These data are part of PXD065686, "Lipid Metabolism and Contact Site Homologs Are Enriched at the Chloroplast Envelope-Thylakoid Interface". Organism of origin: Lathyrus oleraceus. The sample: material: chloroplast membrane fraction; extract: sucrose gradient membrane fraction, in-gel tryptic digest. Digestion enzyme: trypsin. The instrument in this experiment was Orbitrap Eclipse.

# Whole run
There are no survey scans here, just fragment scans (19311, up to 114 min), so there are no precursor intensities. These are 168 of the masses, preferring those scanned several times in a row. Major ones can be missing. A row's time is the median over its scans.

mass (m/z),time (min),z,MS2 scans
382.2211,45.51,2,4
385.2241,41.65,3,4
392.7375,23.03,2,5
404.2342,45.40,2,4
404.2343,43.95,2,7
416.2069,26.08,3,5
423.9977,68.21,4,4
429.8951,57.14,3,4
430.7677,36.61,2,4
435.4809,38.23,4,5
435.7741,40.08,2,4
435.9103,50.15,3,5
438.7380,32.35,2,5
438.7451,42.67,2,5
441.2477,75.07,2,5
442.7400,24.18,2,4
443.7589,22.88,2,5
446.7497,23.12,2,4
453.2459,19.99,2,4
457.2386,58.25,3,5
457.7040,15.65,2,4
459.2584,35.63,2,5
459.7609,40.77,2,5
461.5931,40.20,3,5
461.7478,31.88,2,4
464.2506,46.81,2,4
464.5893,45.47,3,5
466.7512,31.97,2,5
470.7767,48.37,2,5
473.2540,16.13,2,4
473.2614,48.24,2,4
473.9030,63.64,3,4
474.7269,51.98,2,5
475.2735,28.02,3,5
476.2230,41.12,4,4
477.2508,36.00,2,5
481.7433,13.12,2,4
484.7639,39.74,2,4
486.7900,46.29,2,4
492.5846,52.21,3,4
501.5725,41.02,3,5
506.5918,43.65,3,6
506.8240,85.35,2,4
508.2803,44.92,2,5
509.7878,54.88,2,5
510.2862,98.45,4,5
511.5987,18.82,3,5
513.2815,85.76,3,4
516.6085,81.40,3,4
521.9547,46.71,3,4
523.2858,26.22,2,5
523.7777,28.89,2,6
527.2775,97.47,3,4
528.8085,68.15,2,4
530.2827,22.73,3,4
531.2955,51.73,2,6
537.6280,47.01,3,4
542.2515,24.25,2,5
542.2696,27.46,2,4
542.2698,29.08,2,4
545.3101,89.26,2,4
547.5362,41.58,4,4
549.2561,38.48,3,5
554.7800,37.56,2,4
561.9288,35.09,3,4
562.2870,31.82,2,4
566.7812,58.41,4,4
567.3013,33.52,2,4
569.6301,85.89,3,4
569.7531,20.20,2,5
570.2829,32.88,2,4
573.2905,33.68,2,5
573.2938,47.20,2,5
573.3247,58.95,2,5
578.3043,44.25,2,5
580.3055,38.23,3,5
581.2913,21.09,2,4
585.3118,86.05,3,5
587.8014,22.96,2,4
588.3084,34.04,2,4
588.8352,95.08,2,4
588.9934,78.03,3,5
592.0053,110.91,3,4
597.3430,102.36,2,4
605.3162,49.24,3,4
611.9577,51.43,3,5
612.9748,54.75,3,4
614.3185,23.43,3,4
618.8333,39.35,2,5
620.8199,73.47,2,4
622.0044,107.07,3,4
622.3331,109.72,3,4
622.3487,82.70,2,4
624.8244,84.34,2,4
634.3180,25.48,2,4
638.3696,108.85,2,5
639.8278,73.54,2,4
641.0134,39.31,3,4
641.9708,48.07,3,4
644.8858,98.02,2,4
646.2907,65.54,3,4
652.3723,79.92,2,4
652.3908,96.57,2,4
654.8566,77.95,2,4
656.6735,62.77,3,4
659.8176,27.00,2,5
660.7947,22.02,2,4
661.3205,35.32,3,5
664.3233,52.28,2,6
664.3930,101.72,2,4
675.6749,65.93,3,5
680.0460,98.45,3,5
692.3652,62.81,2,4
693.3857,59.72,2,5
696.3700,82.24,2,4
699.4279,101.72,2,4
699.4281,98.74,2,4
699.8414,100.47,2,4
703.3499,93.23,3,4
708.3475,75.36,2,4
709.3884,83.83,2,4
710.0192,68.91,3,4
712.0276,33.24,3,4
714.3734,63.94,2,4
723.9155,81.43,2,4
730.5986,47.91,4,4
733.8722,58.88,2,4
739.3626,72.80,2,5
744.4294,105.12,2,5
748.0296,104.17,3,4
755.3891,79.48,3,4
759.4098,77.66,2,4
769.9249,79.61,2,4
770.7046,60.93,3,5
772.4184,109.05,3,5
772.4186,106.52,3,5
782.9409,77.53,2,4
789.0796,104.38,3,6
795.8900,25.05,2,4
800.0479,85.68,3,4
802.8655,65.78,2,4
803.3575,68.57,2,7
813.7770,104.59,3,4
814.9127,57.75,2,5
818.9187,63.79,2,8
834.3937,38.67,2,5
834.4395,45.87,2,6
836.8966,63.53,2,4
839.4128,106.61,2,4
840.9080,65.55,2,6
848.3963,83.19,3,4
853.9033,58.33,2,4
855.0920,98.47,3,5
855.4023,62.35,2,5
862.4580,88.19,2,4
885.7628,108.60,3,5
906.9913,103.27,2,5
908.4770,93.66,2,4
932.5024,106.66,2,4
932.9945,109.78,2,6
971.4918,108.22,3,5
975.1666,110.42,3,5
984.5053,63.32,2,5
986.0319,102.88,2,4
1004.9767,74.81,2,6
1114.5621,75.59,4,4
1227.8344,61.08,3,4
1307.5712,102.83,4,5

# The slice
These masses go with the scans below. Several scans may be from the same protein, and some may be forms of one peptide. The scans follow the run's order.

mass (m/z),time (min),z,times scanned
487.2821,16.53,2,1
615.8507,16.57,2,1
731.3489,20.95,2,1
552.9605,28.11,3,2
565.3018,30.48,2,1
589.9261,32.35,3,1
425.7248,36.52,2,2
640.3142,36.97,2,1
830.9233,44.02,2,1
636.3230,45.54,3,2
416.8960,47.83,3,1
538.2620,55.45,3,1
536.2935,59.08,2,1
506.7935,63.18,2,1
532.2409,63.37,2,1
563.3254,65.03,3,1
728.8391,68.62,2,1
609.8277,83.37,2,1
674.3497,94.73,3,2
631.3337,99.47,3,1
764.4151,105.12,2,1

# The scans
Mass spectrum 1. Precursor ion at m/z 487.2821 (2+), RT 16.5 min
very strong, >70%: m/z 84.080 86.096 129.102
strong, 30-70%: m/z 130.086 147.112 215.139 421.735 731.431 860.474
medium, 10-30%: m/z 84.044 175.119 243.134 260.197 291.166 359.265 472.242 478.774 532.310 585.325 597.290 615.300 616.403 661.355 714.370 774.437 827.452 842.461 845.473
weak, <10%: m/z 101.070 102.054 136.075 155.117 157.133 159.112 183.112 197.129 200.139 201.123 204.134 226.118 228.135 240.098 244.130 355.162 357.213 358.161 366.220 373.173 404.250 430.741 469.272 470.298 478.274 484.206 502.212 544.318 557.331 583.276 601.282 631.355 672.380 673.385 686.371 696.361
Assignment: LEDKEVLK, 0.98
Source protein: 30S ribosomal protein S31, chloroplastic (KIW84_076719, A0A9D4VYL0)
Assigned peaks: 84.044 immonium E-H2O; 84.080 immonium K-NH3; 86.096 immonium L/I; 102.054 immonium E; 129.102 y1-H2O; 130.086 y1-NH3; 147.112 y1; 215.139 a2; 243.134 b2; 244.130 int DK; 260.197 y2; 355.162 int EDK-H2O; 357.213 y6-H2O^2; 358.161 b3; 359.265 y3; 366.220 y6^2; 373.173 int EDK; 421.735 y7-H2O^2; 430.741 y7^2; 470.298 y4-H2O; 472.242 int DKEV; 478.274 p-H2O^2; 478.774 p-NH3^2; 502.212 int EDKE; 597.290 b5-H2O; 615.300 b5; 616.403 y5; 686.371 a6; 696.361 b6-H2O; 714.370 b6; 731.431 y6; 827.452 b7; 842.461 y7-H2O; 860.474 y7
Further peaks fit a co-eluting peptide: KALEGALSGK, charge 2, m/z 487.29; its peaks: 200.139 b2; 204.134 y2; 291.166 y3; 404.250 y4; 532.310 y6; 661.355 y7; 774.437 y8; 845.473 y9

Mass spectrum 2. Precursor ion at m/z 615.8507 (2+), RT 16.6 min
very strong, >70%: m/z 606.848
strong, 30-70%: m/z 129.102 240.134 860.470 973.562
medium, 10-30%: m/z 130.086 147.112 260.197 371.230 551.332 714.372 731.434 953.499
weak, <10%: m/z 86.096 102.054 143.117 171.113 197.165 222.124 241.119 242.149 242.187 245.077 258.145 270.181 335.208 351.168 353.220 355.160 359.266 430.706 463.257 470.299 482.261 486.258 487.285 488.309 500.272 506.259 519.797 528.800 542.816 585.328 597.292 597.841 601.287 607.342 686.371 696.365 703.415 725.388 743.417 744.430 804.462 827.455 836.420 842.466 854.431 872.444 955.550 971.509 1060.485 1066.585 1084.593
Relative to scan 1, the neutral mass is about 257.14 Da heavier. Shared peaks include that scan's y1, y2, y3, y6 and y7. Moved by the same mass: that scan's b2 to 500.272 (b4 here), b5 to 872.444 (b7 here), b6 to 971.509 (b8 here), b7 to 1084.593 (b9 here).
Assignment: EKLEDKEVLK, 0.99
Source protein: 30S ribosomal protein S31, chloroplastic (KIW84_076719, A0A9D4VYL0)
Assigned peaks: 86.096 immonium L/I; 102.054 a1; 129.102 y1-H2O; 130.086 y1-NH3; 147.112 y1; 240.134 b2-H2O; 241.119 b2-NH3; 242.187 y2-H2O; 245.077 int ED; 258.145 b2; 260.197 y2; 353.220 b3-H2O; 359.266 y3; 371.230 b3; 470.299 y4-H2O; 482.261 b4-H2O; 486.258 b8^2; 487.285 y8^2; 488.309 y4; 500.272 b4; 542.816 y9-NH3^2; 551.332 y9^2; 597.292 b5-H2O; 606.848 p-H2O^2; 607.342 p-NH3^2; 725.388 b6-H2O; 731.434 y6; 842.466 y7-H2O; 854.431 b7-H2O; 860.470 y7; 872.444 b7; 953.499 b8-H2O; 955.550 y8-H2O; 971.509 b8; 973.562 y8; 1066.585 b9-H2O; 1084.593 b9

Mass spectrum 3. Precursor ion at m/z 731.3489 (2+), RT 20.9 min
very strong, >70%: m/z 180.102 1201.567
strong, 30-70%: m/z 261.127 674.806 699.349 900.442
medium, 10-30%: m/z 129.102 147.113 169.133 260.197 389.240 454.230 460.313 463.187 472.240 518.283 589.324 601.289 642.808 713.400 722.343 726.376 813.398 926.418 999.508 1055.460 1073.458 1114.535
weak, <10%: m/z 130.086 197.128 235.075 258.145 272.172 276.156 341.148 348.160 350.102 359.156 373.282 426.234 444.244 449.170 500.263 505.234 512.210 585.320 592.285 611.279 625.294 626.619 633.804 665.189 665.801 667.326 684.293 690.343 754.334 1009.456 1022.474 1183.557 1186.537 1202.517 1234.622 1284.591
Assignment: IM[Oxidation]SDVSSHAELEK, 0.99
Source protein: ATP-dependent Clp protease proteolytic subunit (KIW84_030541, A0A9D5AWC5)
Assigned peaks: 129.102 y1-H2O; 130.086 y1-NH3; 147.113 y1; 197.128 b2-CH4SO; 235.075 int M[Oxidation]S; 258.145 y2-H2O; 261.127 b2; 276.156 y2; 348.160 b3; 350.102 int M[Oxidation]SD; 389.240 y3; 449.170 int M[Oxidation]SDV; 463.187 b4; 500.263 y9^2; 518.283 y4; 589.324 y5; 592.285 y11-H2O^2; 601.289 y11^2; 642.808 y12-CH4SO^2; 665.801 y12-H2O^2; 674.806 y12^2; 699.349 p-CH4SO^2; 722.343 p-H2O^2; 726.376 y6; 900.442 y8; 999.508 y9; 1009.456 b10-CH4SO; 1073.458 b10; 1114.535 y10; 1183.557 y11-H2O; 1186.537 b11; 1201.567 y11

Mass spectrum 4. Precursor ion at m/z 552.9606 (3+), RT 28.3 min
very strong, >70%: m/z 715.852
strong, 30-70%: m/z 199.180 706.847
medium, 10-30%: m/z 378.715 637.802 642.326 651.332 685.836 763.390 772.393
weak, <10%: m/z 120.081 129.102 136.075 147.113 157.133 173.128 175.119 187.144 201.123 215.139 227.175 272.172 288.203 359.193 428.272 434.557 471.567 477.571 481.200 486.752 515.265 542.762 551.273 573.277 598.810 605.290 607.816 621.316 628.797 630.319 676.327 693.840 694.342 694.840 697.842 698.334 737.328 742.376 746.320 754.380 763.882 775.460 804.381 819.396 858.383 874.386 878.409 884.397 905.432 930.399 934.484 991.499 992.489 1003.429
Assignment: LIESLETDRGDRPR, 0.99
Source protein: Peptidyl-prolyl cis-trans isomerase (KIW84_066604, A0A9D5ABT5)
Assigned peaks: 175.119 y1; 199.180 a2; 227.175 b2; 272.172 y2; 378.715 y6^2; 428.272 y3; 434.557 y11^3; 477.571 y12^3; 486.752 y8^2; 515.265 y13^3; 542.762 y9-NH3^2; 551.273 y9^2; 598.810 y10-H2O^2; 607.816 y10^2; 642.326 y11-H2O^2; 651.332 y11^2; 706.847 y12-H2O^2; 715.852 y12^2; 763.390 y13-H2O^2; 763.882 y13-NH3^2; 772.393 y13^2
Further peaks fit a co-eluting peptide: SLTQASDDLR, charge 2, m/z 553.28; its peaks: 201.123 b2; 288.203 y2; 605.290 y5; 676.327 y6; 804.381 y7; 905.432 y8

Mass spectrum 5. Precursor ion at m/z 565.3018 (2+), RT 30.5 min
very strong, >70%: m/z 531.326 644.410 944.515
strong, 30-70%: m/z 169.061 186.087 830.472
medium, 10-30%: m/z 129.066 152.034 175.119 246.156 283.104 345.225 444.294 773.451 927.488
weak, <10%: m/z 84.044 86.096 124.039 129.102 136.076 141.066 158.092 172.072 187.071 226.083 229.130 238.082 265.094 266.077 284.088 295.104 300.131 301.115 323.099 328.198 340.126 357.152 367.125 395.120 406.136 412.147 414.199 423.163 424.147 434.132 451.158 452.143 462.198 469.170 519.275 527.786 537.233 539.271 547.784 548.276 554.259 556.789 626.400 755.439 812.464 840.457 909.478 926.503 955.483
Assignment: GQNGELSVVAR, 0.99
Source protein: Uncharacterized protein (KIW84_034204, A0A9D4Y2V5)
Assigned peaks: 84.044 immonium E-H2O; 86.096 immonium L/I; 158.092 a2; 169.061 b2-NH3; 172.072 int NG; 175.119 y1; 186.087 b2; 187.071 int GE; 229.130 y2-NH3; 246.156 y2; 283.104 b3-NH3; 300.131 b3; 301.115 int NGE; 328.198 y3-NH3; 340.126 b4-NH3; 345.225 y3; 357.152 b4; 414.199 int NGEL; 444.294 y4; 469.170 b5-NH3; 527.786 y10-H2O^2; 531.326 y5; 556.789 p-NH3^2; 626.400 y6-H2O; 644.410 y6; 755.439 y7-H2O; 773.451 y7; 812.464 y8-H2O; 830.472 y8; 926.503 y9-H2O; 927.488 y9-NH3; 944.515 y9; 955.483 b10

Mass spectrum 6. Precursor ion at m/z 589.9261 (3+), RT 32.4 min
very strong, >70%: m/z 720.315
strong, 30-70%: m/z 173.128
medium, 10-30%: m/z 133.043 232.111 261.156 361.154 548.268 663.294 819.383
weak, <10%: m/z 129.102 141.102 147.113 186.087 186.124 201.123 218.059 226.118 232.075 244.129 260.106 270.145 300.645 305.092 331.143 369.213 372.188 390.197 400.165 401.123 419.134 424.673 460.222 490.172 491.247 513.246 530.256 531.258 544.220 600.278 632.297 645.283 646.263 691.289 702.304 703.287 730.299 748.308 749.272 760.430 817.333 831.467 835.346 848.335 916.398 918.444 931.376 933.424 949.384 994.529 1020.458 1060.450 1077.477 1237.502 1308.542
Assignment: SLC[Carbamidomethyl]VAC[Carbamidomethyl]GSNVGDGTENK, 0.99
Source protein: Dityrosine synthesis enzyme (KIW84_075719, A0A9D4VUE5)
Assigned peaks: 129.102 y1-H2O; 133.043 immonium C(cam); 147.113 y1; 173.128 a2; 201.123 b2; 218.059 int C[Carbamidomethyl]G; 232.075 int AC[Carbamidomethyl]; 232.111 int C[Carbamidomethyl]V-CO; 244.129 y2-NH3; 260.106 int C[Carbamidomethyl]V; 261.156 y2; 305.092 int C[Carbamidomethyl]GS; 331.143 int C[Carbamidomethyl]VA; 361.154 b3; 372.188 y3-H2O; 390.197 y3; 419.134 int C[Carbamidomethyl]GSN; 460.222 b4; 491.247 y4; 513.246 b5-H2O; 530.256 y5-H2O; 531.258 b5; 548.268 y5; 645.283 y6-H2O; 646.263 y6-NH3; 663.294 y6; 691.289 b6; 702.304 y7-H2O; 703.287 y7-NH3; 720.315 y7; 730.299 b7-H2O; 748.308 b7; 817.333 b8-H2O; 819.383 y8; 835.346 b8; 916.398 y9-NH3; 931.376 b9-H2O; 933.424 y9; 949.384 b9; 1020.458 y10; 1060.450 y11-NH3; 1077.477 y11; 1237.502 y12; 1308.542 y13

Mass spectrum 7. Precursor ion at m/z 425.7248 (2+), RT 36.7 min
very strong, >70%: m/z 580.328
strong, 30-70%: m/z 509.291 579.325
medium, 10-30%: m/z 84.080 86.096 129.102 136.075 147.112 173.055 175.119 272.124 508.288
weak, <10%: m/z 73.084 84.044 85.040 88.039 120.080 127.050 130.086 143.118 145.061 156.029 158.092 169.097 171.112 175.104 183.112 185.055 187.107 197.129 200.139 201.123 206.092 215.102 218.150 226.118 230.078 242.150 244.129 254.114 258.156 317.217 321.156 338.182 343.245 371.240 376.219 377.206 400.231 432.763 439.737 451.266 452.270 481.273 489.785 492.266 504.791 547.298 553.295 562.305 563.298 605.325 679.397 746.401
Assignment: DGVAGLYR, 0.99
Source protein: Uncharacterized protein (KIW84_034204, A0A9D4Y2V5)
Assigned peaks: 86.096 immonium L/I; 88.039 a1; 136.075 immonium Y; 145.061 a2; 158.092 y1-NH3; 173.055 b2; 175.119 y1; 242.150 int AGL; 244.129 a3; 254.114 b3-H2O; 272.124 b3; 321.156 y2-NH3; 338.182 y2; 451.266 y3; 508.288 y4; 579.325 y5

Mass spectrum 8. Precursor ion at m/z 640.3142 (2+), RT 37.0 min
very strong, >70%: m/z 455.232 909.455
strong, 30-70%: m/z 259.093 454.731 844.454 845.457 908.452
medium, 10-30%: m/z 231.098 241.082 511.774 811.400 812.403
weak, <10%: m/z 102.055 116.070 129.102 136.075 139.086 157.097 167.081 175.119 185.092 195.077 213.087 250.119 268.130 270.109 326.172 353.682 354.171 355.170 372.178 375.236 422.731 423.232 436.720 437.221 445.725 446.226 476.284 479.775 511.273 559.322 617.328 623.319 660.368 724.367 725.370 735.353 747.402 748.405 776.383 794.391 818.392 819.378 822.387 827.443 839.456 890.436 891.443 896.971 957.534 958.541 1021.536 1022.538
Assignment: EELPSTM[Oxidation]TSIR, 0.99
Source protein: Uncharacterized protein (KIW84_073813, A0A9D4ZW25)
Assigned peaks: 102.055 a1; 175.119 y1; 231.098 a2; 241.082 b2-H2O; 259.093 b2; 353.682 y6-H2O^2; 354.171 b3-H2O; 372.178 b3; 375.236 y3; 422.731 y8-CH4SO^2; 445.725 y8-H2O^2; 454.731 y8^2; 476.284 y4; 511.273 y9^2; 559.322 y5-CH4SO; 623.319 y5; 660.368 y6-CH4SO; 724.367 y6; 747.402 y7-CH4SO; 811.400 y7; 844.454 y8-CH4SO; 890.436 y8-H2O; 908.452 y8; 957.534 y9-CH4SO; 1021.536 y9

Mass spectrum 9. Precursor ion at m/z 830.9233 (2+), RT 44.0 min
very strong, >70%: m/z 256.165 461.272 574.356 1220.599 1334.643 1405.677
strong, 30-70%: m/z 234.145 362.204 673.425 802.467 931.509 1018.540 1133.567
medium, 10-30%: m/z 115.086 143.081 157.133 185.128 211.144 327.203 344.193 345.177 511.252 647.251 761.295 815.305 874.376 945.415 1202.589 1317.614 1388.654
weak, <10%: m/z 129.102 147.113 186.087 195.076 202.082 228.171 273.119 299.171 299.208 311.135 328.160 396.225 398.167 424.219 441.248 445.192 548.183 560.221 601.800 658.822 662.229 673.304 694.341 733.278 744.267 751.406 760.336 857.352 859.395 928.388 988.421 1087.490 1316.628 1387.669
Assignment: AAIANSDSEEVIVQSK, 0.99
Source protein: Peptidyl-prolyl cis-trans isomerase (KIW84_066604, A0A9D5ABT5)
Assigned peaks: 115.086 a2; 129.102 y1-H2O; 143.081 b2; 147.113 y1; 157.133 int AI-CO; 185.128 int AI; 186.087 int AN; 202.082 int NS; 228.171 a3; 234.145 y2; 256.165 b3; 273.119 int ANS; 299.171 int IAN; 299.208 a4; 327.203 b4; 344.193 y3-H2O; 345.177 y3-NH3; 362.204 y3; 424.219 b5-NH3; 441.248 b5; 445.192 int SEEV; 461.272 y4; 511.252 b6-NH3; 574.356 y5; 601.800 y11-H2O^2; 658.822 y12-H2O^2; 673.425 y6; 694.341 y13-H2O^2; 802.467 y7; 931.509 y8; 988.421 b10; 1018.540 y9; 1087.490 b11; 1133.567 y10; 1202.589 y11-H2O; 1220.599 y11; 1316.628 y12-H2O; 1317.614 y12-NH3; 1334.643 y12; 1387.669 y13-H2O; 1388.654 y13-NH3; 1405.677 y13

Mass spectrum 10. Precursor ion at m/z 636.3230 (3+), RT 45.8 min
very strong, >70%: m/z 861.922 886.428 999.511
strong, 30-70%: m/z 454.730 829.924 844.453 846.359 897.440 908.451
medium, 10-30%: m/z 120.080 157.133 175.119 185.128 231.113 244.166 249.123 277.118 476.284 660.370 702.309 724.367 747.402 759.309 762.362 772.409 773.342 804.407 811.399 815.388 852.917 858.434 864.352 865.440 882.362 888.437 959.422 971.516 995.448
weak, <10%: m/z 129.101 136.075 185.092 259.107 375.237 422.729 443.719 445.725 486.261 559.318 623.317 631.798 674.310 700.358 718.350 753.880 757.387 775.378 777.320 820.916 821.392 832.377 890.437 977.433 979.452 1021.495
Compared with scan 8, the neutral mass is about 627.33 Da heavier. Shared peaks include scan 8's y1, y3, y4, y5, y6, y7, y8 and y8^2. Moved by the same mass: scan 8's b2 to 886.428 (b8 here), b3 to 999.511 (b9 here).
Assignment: LADTAREELPSTM[Oxidation]TSIR, 0.99
Source protein: Uncharacterized protein (KIW84_073813, A0A9D4ZW25)
Assigned peaks: 157.133 a2; 175.119 y1; 185.092 int PS; 185.128 b2; 375.237 y3; 422.729 y8-CH4SO^2; 443.719 b8^2; 445.725 y8-H2O^2; 454.730 y8^2; 476.284 y4; 559.318 y5-CH4SO; 623.317 y5; 631.798 y11-NH3^2; 660.370 y6-CH4SO; 724.367 y6; 747.402 y7-CH4SO; 753.880 y13^2; 757.387 b7; 772.409 y14-CH4SO^2; 804.407 y14^2; 811.399 y7; 829.924 y15-CH4SO^2; 844.453 y8-CH4SO; 852.917 y15-H2O^2; 858.434 a8; 861.922 y15^2; 865.440 y16-CH4SO^2; 886.428 b8; 888.437 y16-H2O^2; 890.437 y8-H2O; 897.440 y16^2; 908.451 y8; 971.516 a9; 999.511 b9

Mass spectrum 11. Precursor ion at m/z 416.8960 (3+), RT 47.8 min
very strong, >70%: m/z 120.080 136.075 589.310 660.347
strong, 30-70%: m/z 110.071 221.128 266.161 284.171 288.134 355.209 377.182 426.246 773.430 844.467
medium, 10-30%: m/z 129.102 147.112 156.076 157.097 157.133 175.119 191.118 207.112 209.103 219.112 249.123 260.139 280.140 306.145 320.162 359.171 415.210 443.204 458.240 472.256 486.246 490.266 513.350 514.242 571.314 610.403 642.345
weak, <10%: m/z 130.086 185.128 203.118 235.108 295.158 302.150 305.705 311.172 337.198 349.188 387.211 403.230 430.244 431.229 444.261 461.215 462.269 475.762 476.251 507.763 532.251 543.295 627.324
Assignment: VGTFALAYAAHK, 0.99
Source protein: DUF1279 domain-containing protein (KIW84_074367, A0A9D4VSM0)
Assigned peaks: 110.071 immonium H; 120.080 immonium F; 129.102 a2; 130.086 y1-NH3; 136.075 immonium Y; 147.112 y1; 157.097 b2; 157.133 int AL-CO; 185.128 int AL; 191.118 int FA-CO; 207.112 int AY-CO; 209.103 int AH; 219.112 int FA; 221.128 int TF-CO; 235.108 int AY; 249.123 int TF; 266.161 y2-H2O; 280.140 int AAH; 284.171 y2; 288.134 int GTF-H2O; 295.158 y5^2; 302.150 int TFA-H2O; 306.145 int GTF; 320.162 int TFA; 337.198 y3-H2O; 355.209 y3; 377.182 int GTFA; 403.230 int FALA; 426.246 y4; 443.204 int YAAH; 458.240 b5-H2O; 476.251 b5; 589.310 y5; 660.347 y6; 773.430 y7; 844.467 y8

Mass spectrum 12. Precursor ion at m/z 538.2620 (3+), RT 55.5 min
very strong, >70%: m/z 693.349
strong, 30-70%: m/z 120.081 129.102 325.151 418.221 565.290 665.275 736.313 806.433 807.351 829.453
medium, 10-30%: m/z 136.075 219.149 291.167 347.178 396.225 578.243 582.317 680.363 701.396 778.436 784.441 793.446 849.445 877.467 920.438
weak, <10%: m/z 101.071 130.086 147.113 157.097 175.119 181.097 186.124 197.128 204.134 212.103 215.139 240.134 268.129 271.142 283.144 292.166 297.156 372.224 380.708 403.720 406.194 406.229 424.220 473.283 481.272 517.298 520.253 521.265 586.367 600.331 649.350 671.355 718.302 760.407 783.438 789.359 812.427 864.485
Assignment: RNFFQLAASGDDSGK, 0.99
Source protein: Cohesin loading factor Ssl3 (KIW84_075504, A0A9D4VWW2)
Assigned peaks: 101.071 immonium Q; 120.081 immonium F; 129.102 y1-H2O; 130.086 y1-NH3; 147.113 y1; 186.124 y2-H2O; 204.134 y2; 291.167 y3; 347.178 b5^2; 403.720 b6^2; 406.194 y4; 418.221 b3; 565.290 b4; 578.243 y6; 665.275 y7; 693.349 b5; 718.302 y8-H2O; 736.313 y8; 778.436 a6; 806.433 b6; 807.351 y9; 877.467 b7; 920.438 y10

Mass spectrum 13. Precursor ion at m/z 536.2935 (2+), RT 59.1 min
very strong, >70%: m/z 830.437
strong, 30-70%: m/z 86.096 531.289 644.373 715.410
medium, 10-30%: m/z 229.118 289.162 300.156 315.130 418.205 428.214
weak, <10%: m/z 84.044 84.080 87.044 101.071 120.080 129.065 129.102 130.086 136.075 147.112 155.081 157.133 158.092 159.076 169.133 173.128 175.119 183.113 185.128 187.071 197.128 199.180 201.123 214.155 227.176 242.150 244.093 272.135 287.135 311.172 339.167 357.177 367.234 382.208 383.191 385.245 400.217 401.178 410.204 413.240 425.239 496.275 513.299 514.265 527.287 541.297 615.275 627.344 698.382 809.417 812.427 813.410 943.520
Assignment: GAIDAIIENR, 0.99
Source protein: ATP-dependent Clp protease proteolytic subunit (KIW84_030541, A0A9D5AWC5)
Assigned peaks: 84.044 immonium E-H2O; 86.096 immonium L/I; 101.071 a2; 129.065 b2; 157.133 int AI-CO; 158.092 y1-NH3; 159.076 int DA-CO; 175.119 y1; 185.128 int AI; 187.071 int DA; 199.180 int II-CO; 201.123 int ID-CO; 214.155 a3; 227.176 int II; 229.118 int ID; 242.150 b3; 244.093 int EN; 272.135 y2-NH3; 289.162 y2; 300.156 int AID; 339.167 b4-H2O; 357.177 b4; 400.217 a5; 401.178 y3-NH3; 410.204 b5-H2O; 413.240 int IDAI; 418.205 y3; 428.214 b5; 514.265 y4-NH3; 527.287 p-H2O^2; 531.289 y4; 541.297 b6; 627.344 y5-NH3; 644.373 y5; 698.382 y6-NH3; 715.410 y6; 812.427 y7-H2O; 813.410 y7-NH3; 830.437 y7; 943.520 y8

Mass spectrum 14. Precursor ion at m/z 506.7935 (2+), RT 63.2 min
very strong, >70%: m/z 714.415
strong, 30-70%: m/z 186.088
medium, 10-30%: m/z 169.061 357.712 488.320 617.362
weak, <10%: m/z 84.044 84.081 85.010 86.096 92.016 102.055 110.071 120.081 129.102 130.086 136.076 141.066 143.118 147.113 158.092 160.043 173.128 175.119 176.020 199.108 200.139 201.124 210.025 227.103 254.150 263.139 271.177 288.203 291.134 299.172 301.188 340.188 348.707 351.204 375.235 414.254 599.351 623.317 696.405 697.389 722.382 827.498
Assignment: ANLPEISLR, 0.99
Source protein: Uncharacterized protein (KIW84_073813, A0A9D4ZW25)
Assigned peaks: 84.044 immonium E-H2O; 86.096 immonium L/I; 102.055 immonium E; 158.092 a2; 169.061 b2-NH3; 173.128 int IS-CO; 175.119 y1; 186.088 b2; 199.108 int PE-CO; 201.124 int IS; 227.103 int PE; 271.177 a3; 288.203 y2; 299.172 b3; 340.188 int LPE; 348.707 y6-H2O^2; 357.712 y6^2; 375.235 y3; 414.254 y7^2; 488.320 y4; 599.351 y5-H2O; 617.362 y5; 696.405 y6-H2O; 697.389 y6-NH3; 714.415 y6; 827.498 y7

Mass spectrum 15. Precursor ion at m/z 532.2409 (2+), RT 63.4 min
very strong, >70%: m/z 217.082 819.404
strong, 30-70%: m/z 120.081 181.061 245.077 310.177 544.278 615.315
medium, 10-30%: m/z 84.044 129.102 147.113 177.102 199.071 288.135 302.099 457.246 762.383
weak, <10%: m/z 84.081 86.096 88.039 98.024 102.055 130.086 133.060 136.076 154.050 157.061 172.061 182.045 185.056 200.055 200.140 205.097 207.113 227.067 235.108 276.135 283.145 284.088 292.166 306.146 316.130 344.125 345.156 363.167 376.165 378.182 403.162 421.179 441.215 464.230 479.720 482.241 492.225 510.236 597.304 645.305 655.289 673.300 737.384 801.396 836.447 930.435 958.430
Assignment: DEGFASFYK, 0.99
Source protein: Uncharacterized protein (KIW84_034204, A0A9D4Y2V5)
Assigned peaks: 84.044 immonium E-H2O; 84.081 immonium K-NH3; 88.039 a1; 102.055 immonium E; 120.081 immonium F; 129.102 y1-H2O; 130.086 y1-NH3; 136.076 immonium Y; 147.113 y1; 177.102 int GF-CO; 205.097 int GF; 207.113 int SF-CO; 217.082 a2; 227.067 b2-H2O; 235.108 int SF; 245.077 b2; 276.135 int GFA; 284.088 b3-H2O; 288.135 int FAS-H2O; 292.166 y2-H2O; 302.099 b3; 306.146 int FAS; 310.177 y2; 363.167 int GFAS; 457.246 y3; 544.278 y4; 597.304 y5-H2O; 615.315 y5; 762.383 y6; 801.396 y7-H2O; 819.404 y7; 930.435 y8-H2O

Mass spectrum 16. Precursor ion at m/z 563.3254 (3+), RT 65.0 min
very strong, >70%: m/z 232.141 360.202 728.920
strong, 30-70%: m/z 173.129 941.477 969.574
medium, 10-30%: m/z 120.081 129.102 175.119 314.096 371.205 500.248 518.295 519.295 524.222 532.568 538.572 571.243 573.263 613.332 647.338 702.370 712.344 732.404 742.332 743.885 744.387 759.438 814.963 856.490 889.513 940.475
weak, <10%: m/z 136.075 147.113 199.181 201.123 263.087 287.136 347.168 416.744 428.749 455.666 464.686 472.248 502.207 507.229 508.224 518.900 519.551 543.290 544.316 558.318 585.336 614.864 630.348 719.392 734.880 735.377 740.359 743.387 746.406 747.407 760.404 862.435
Assignment: RRPPPDLPSVLLDGR, 0.99
Source protein: ATP-dependent Clp protease proteolytic subunit (KIW84_030541, A0A9D5AWC5)
Assigned peaks: 175.119 y1; 232.141 y2; 347.168 y3; 360.202 b6^2; 416.744 b7^2; 428.749 y8^2; 558.318 b10^2; 614.864 b11^2; 702.370 b6-NH3; 719.392 b6; 728.920 b13^2; 759.438 y7; 856.490 y8; 969.574 y9

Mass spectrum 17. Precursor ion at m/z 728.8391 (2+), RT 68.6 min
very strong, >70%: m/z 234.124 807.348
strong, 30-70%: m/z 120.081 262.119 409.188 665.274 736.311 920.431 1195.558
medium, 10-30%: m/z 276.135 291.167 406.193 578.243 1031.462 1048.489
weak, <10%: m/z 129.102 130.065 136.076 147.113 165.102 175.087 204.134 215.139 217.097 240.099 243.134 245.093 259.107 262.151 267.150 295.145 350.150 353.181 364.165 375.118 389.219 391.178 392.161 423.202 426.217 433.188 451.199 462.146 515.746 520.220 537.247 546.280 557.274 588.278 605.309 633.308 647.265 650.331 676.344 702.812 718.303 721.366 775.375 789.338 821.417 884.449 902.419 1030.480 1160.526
Relative to scan 12, this peptide measures about 156.10 Da lighter. Shared peaks include scan 12's y2, y3, y4, y6, y7, y8, y9 and y10. Moved by the same mass: scan 12's b3 to 262.119 (b2 here), b4 to 409.188 (b3 here), b5 to 537.247 (b4 here), b6 to 650.331 (b5 here), b7 to 721.366 (b6 here).
Assignment: NFFQLAASGDDSGK, 0.99
Source protein: Cohesin loading factor Ssl3 (KIW84_075504, A0A9D4VWW2)
Assigned peaks: 120.081 immonium F; 129.102 y1-H2O; 147.113 y1; 204.134 y2; 234.124 a2; 245.093 b2-NH3; 262.119 b2; 267.150 int FF-CO; 276.135 int FQ; 291.167 y3; 295.145 int FF; 375.118 int SGDD; 389.219 int FQL; 391.178 b3-H2O; 392.161 b3-NH3; 406.193 y4; 409.188 b3; 423.202 int FFQ; 515.746 y11-H2O^2; 520.220 b4-NH3; 537.247 b4; 578.243 y6; 633.308 b5-NH3; 647.265 y7-H2O; 650.331 b5; 665.274 y7; 718.303 y8-H2O; 721.366 b6; 736.311 y8; 775.375 b7-NH3; 789.338 y9-H2O; 807.348 y9; 902.419 y10-H2O; 920.431 y10; 1030.480 y11-H2O; 1031.462 y11-NH3; 1048.489 y11; 1195.558 y12

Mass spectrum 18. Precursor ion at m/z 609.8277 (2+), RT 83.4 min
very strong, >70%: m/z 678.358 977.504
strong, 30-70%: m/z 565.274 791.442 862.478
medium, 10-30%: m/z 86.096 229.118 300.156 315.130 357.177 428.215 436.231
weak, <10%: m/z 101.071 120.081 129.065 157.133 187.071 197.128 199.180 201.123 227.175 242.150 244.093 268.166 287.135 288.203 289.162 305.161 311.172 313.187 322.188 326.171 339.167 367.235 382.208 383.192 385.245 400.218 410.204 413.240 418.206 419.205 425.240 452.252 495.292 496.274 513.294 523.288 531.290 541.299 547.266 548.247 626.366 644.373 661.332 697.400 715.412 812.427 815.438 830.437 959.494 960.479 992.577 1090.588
Against scan 13, the neutral mass is about 147.07 Da heavier. Shared peaks include scan 13's b2, b3, b4, b5 and b6. Moved by the same mass: scan 13's y1 to 322.188 (y2 here), y2 to 436.231 (y3 here), y3 to 565.274 (y4 here), y4 to 678.358 (y5 here), y5 to 791.442 (y6 here).
Assignment: GAIDAIIENRF, 0.99
Source protein: ATP-dependent Clp protease proteolytic subunit (KIW84_030541, A0A9D5AWC5)
Assigned peaks: 86.096 immonium L/I; 101.071 a2; 120.081 immonium F; 129.065 b2; 187.071 int DA; 199.180 int II-CO; 201.123 int ID-CO; 227.175 int II; 229.118 int ID; 242.150 b3; 244.093 int EN; 300.156 int AID; 305.161 y2-NH3; 322.188 y2; 339.167 b4-H2O; 357.177 b4; 400.218 a5; 410.204 b5-H2O; 413.240 int IDAI; 419.205 y3-NH3; 428.215 b5; 436.231 y3; 523.288 b6-H2O; 541.299 b6; 547.266 y4-H2O; 548.247 y4-NH3; 565.274 y4; 661.332 y5-NH3; 678.358 y5; 791.442 y6; 862.478 y7; 959.494 y8-H2O; 960.479 y8-NH3; 977.504 y8; 1090.588 y9

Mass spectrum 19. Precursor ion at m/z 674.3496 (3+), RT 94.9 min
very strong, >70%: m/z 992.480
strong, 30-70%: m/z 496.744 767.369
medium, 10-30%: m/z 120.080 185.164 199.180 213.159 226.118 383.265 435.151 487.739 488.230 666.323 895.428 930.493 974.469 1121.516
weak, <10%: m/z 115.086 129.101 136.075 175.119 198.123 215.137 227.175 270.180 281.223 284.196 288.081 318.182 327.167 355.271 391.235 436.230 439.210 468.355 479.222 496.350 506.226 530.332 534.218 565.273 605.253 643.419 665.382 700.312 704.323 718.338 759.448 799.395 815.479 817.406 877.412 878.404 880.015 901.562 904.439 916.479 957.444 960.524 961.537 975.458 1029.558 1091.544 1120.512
Assignment: IVIGLFGDDVPQTTENFR, 0.99
Source protein: Peptidyl-prolyl cis-trans isomerase (KIW84_066604, A0A9D5ABT5)
Assigned peaks: 120.080 immonium F; 175.119 y1; 185.164 a2; 198.123 int PQ-CO; 213.159 b2; 226.118 int PQ; 270.180 int VIG; 284.196 int IGL; 288.081 int GDD; 318.182 int GLF; 327.167 int PQT; 355.271 a4; 383.265 b4; 435.151 int FGDD; 436.230 y3; 439.210 y7-H2O^2; 468.355 a5; 487.739 y8-H2O^2; 488.230 y8-NH3^2; 496.350 b5; 496.744 y8^2; 565.273 y4; 643.419 b6; 666.323 y5; 767.369 y6; 877.412 y7-H2O; 878.404 y7-NH3; 895.428 y7; 930.493 b9; 974.469 y8-H2O; 975.458 y8-NH3; 992.480 y8; 1029.558 b10; 1091.544 y9

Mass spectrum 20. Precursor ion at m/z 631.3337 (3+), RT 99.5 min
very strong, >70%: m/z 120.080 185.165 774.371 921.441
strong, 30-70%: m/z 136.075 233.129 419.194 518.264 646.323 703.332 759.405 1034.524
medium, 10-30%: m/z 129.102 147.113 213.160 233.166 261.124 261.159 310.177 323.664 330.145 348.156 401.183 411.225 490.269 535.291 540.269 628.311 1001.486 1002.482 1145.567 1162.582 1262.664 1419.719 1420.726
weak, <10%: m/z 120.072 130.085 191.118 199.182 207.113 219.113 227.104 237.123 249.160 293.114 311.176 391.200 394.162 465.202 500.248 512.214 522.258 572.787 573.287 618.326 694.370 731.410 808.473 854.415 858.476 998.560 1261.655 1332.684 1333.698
Assignment: VIPYSAVQLFAYETYK, 0.99
Source protein: Uncharacterized protein (KIW84_034204, A0A9D4Y2V5)
Assigned peaks: 120.080 immonium F; 129.102 y1-H2O; 130.085 y1-NH3; 136.075 immonium Y; 147.113 y1; 185.165 a2; 191.118 int FA-CO; 213.160 b2; 219.113 int FA; 233.129 int PY-CO; 233.166 int LF-CO; 261.124 int PY; 261.159 int LF; 293.114 int YE; 310.177 y2; 330.145 int PYS-H2O; 348.156 int PYS; 394.162 int YET; 411.225 y3; 419.194 int PYSA; 465.202 int AYET; 518.264 int PYSAV; 522.258 y4-H2O; 540.269 y4; 572.787 y9-H2O^2; 573.287 y9-NH3^2; 646.323 int PYSAVQ; 703.332 y5; 774.371 y6; 858.476 b8; 921.441 y7; 1034.524 y8; 1145.567 y9-NH3; 1162.582 y9; 1261.655 y10; 1262.664 y10 isotope; 1332.684 y11; 1333.698 y11 isotope; 1419.719 y12; 1420.726 y12 isotope

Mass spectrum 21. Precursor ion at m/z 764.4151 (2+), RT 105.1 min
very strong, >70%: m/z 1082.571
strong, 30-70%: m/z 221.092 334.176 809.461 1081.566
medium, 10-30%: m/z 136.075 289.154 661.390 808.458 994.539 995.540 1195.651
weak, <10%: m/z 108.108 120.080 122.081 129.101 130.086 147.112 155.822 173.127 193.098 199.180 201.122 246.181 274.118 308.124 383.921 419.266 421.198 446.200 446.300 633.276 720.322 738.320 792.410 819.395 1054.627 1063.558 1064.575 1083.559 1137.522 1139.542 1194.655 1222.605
Assignment: YGLISWFSQTVVK, 0.99
Source protein: Dityrosine synthesis enzyme (KIW84_075719, A0A9D4VUE5)
Assigned peaks: 120.080 immonium F; 129.101 y1-H2O; 130.086 y1-NH3; 136.075 immonium Y; 147.112 y1; 173.127 int IS-CO; 193.098 a2; 201.122 int IS; 221.092 b2; 246.181 y2; 274.118 int SW; 334.176 b3; 446.300 y4; 661.390 y6; 808.458 y7; 994.539 y8; 1063.558 y9-H2O; 1081.566 y9; 1194.655 y10

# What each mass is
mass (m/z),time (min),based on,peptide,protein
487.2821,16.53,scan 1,LEDKEVLK,"30S ribosomal protein S31, chloroplastic (A0A9D4VYL0)"
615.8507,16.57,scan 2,EKLEDKEVLK,"30S ribosomal protein S31, chloroplastic (A0A9D4VYL0)"
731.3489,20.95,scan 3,IM[Oxidation]SDVSSHAELEK,ATP-dependent Clp protease proteolytic subunit (A0A9D5AWC5)
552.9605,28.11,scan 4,LIESLETDRGDRPR,Peptidyl-prolyl cis-trans isomerase (A0A9D5ABT5)
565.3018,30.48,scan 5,GQNGELSVVAR,Uncharacterized protein (A0A9D4Y2V5)
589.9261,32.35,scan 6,SLC[Carbamidomethyl]VAC[Carbamidomethyl]GSNVGDGTENK,Dityrosine synthesis enzyme (A0A9D4VUE5)
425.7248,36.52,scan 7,DGVAGLYR,Uncharacterized protein (A0A9D4Y2V5)
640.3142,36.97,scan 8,EELPSTM[Oxidation]TSIR,Uncharacterized protein (A0A9D4ZW25)
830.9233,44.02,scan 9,AAIANSDSEEVIVQSK,Peptidyl-prolyl cis-trans isomerase (A0A9D5ABT5)
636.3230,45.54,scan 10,LADTAREELPSTM[Oxidation]TSIR,Uncharacterized protein (A0A9D4ZW25)
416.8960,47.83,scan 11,VGTFALAYAAHK,DUF1279 domain-containing protein (A0A9D4VSM0)
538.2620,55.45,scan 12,RNFFQLAASGDDSGK,Cohesin loading factor Ssl3 (A0A9D4VWW2)
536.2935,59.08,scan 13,GAIDAIIENR,ATP-dependent Clp protease proteolytic subunit (A0A9D5AWC5)
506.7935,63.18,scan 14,ANLPEISLR,Uncharacterized protein (A0A9D4ZW25)
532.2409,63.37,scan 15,DEGFASFYK,Uncharacterized protein (A0A9D4Y2V5)
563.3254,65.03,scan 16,RRPPPDLPSVLLDGR,ATP-dependent Clp protease proteolytic subunit (A0A9D5AWC5)
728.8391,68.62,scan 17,NFFQLAASGDDSGK,Cohesin loading factor Ssl3 (A0A9D4VWW2)
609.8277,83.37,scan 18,GAIDAIIENRF,ATP-dependent Clp protease proteolytic subunit (A0A9D5AWC5)
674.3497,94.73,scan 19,IVIGLFGDDVPQTTENFR,Peptidyl-prolyl cis-trans isomerase (A0A9D5ABT5)
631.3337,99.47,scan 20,VIPYSAVQLFAYETYK,Uncharacterized protein (A0A9D4Y2V5)
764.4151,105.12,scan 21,YGLISWFSQTVVK,Dityrosine synthesis enzyme (A0A9D4VUE5)

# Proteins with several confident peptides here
- Scans 1 and 2: 2 peptides of 30S ribosomal protein S31, chloroplastic (KIW84_076719, A0A9D4VYL0). These scans cover residues 137-146 of its 151 residues.
- Scans 3, 13, 16 and 18: 4 peptides of ATP-dependent Clp protease proteolytic subunit (KIW84_030541, A0A9D5AWC5). These scans cover residues 112-126 and 306-329 of its 329 residues.
- Scans 4, 9 and 19: 3 peptides of Peptidyl-prolyl cis-trans isomerase (KIW84_066604, A0A9D5ABT5). These scans cover residues 64-79, 101-118 and 222-235 of its 249 residues.
- Scans 5, 7, 15 and 20: 4 peptides of Uncharacterized protein (KIW84_034204, A0A9D4Y2V5). These scans cover residues 181-196, 201-211, 255-263 and 347-354 of its 406 residues.
- Scans 6 and 21: 2 peptides of Dityrosine synthesis enzyme (KIW84_075719, A0A9D4VUE5). These scans cover residues 246-262 and 432-444 of its 564 residues.
- Scans 8, 10 and 14: 3 peptides of Uncharacterized protein (KIW84_073813, A0A9D4ZW25). These scans cover residues 137-153 and 210-218 of its 257 residues.
- Scans 12 and 17: 2 peptides of Cohesin loading factor Ssl3 (KIW84_075504, A0A9D4VWW2). These scans cover residues 206-220 of its 398 residues.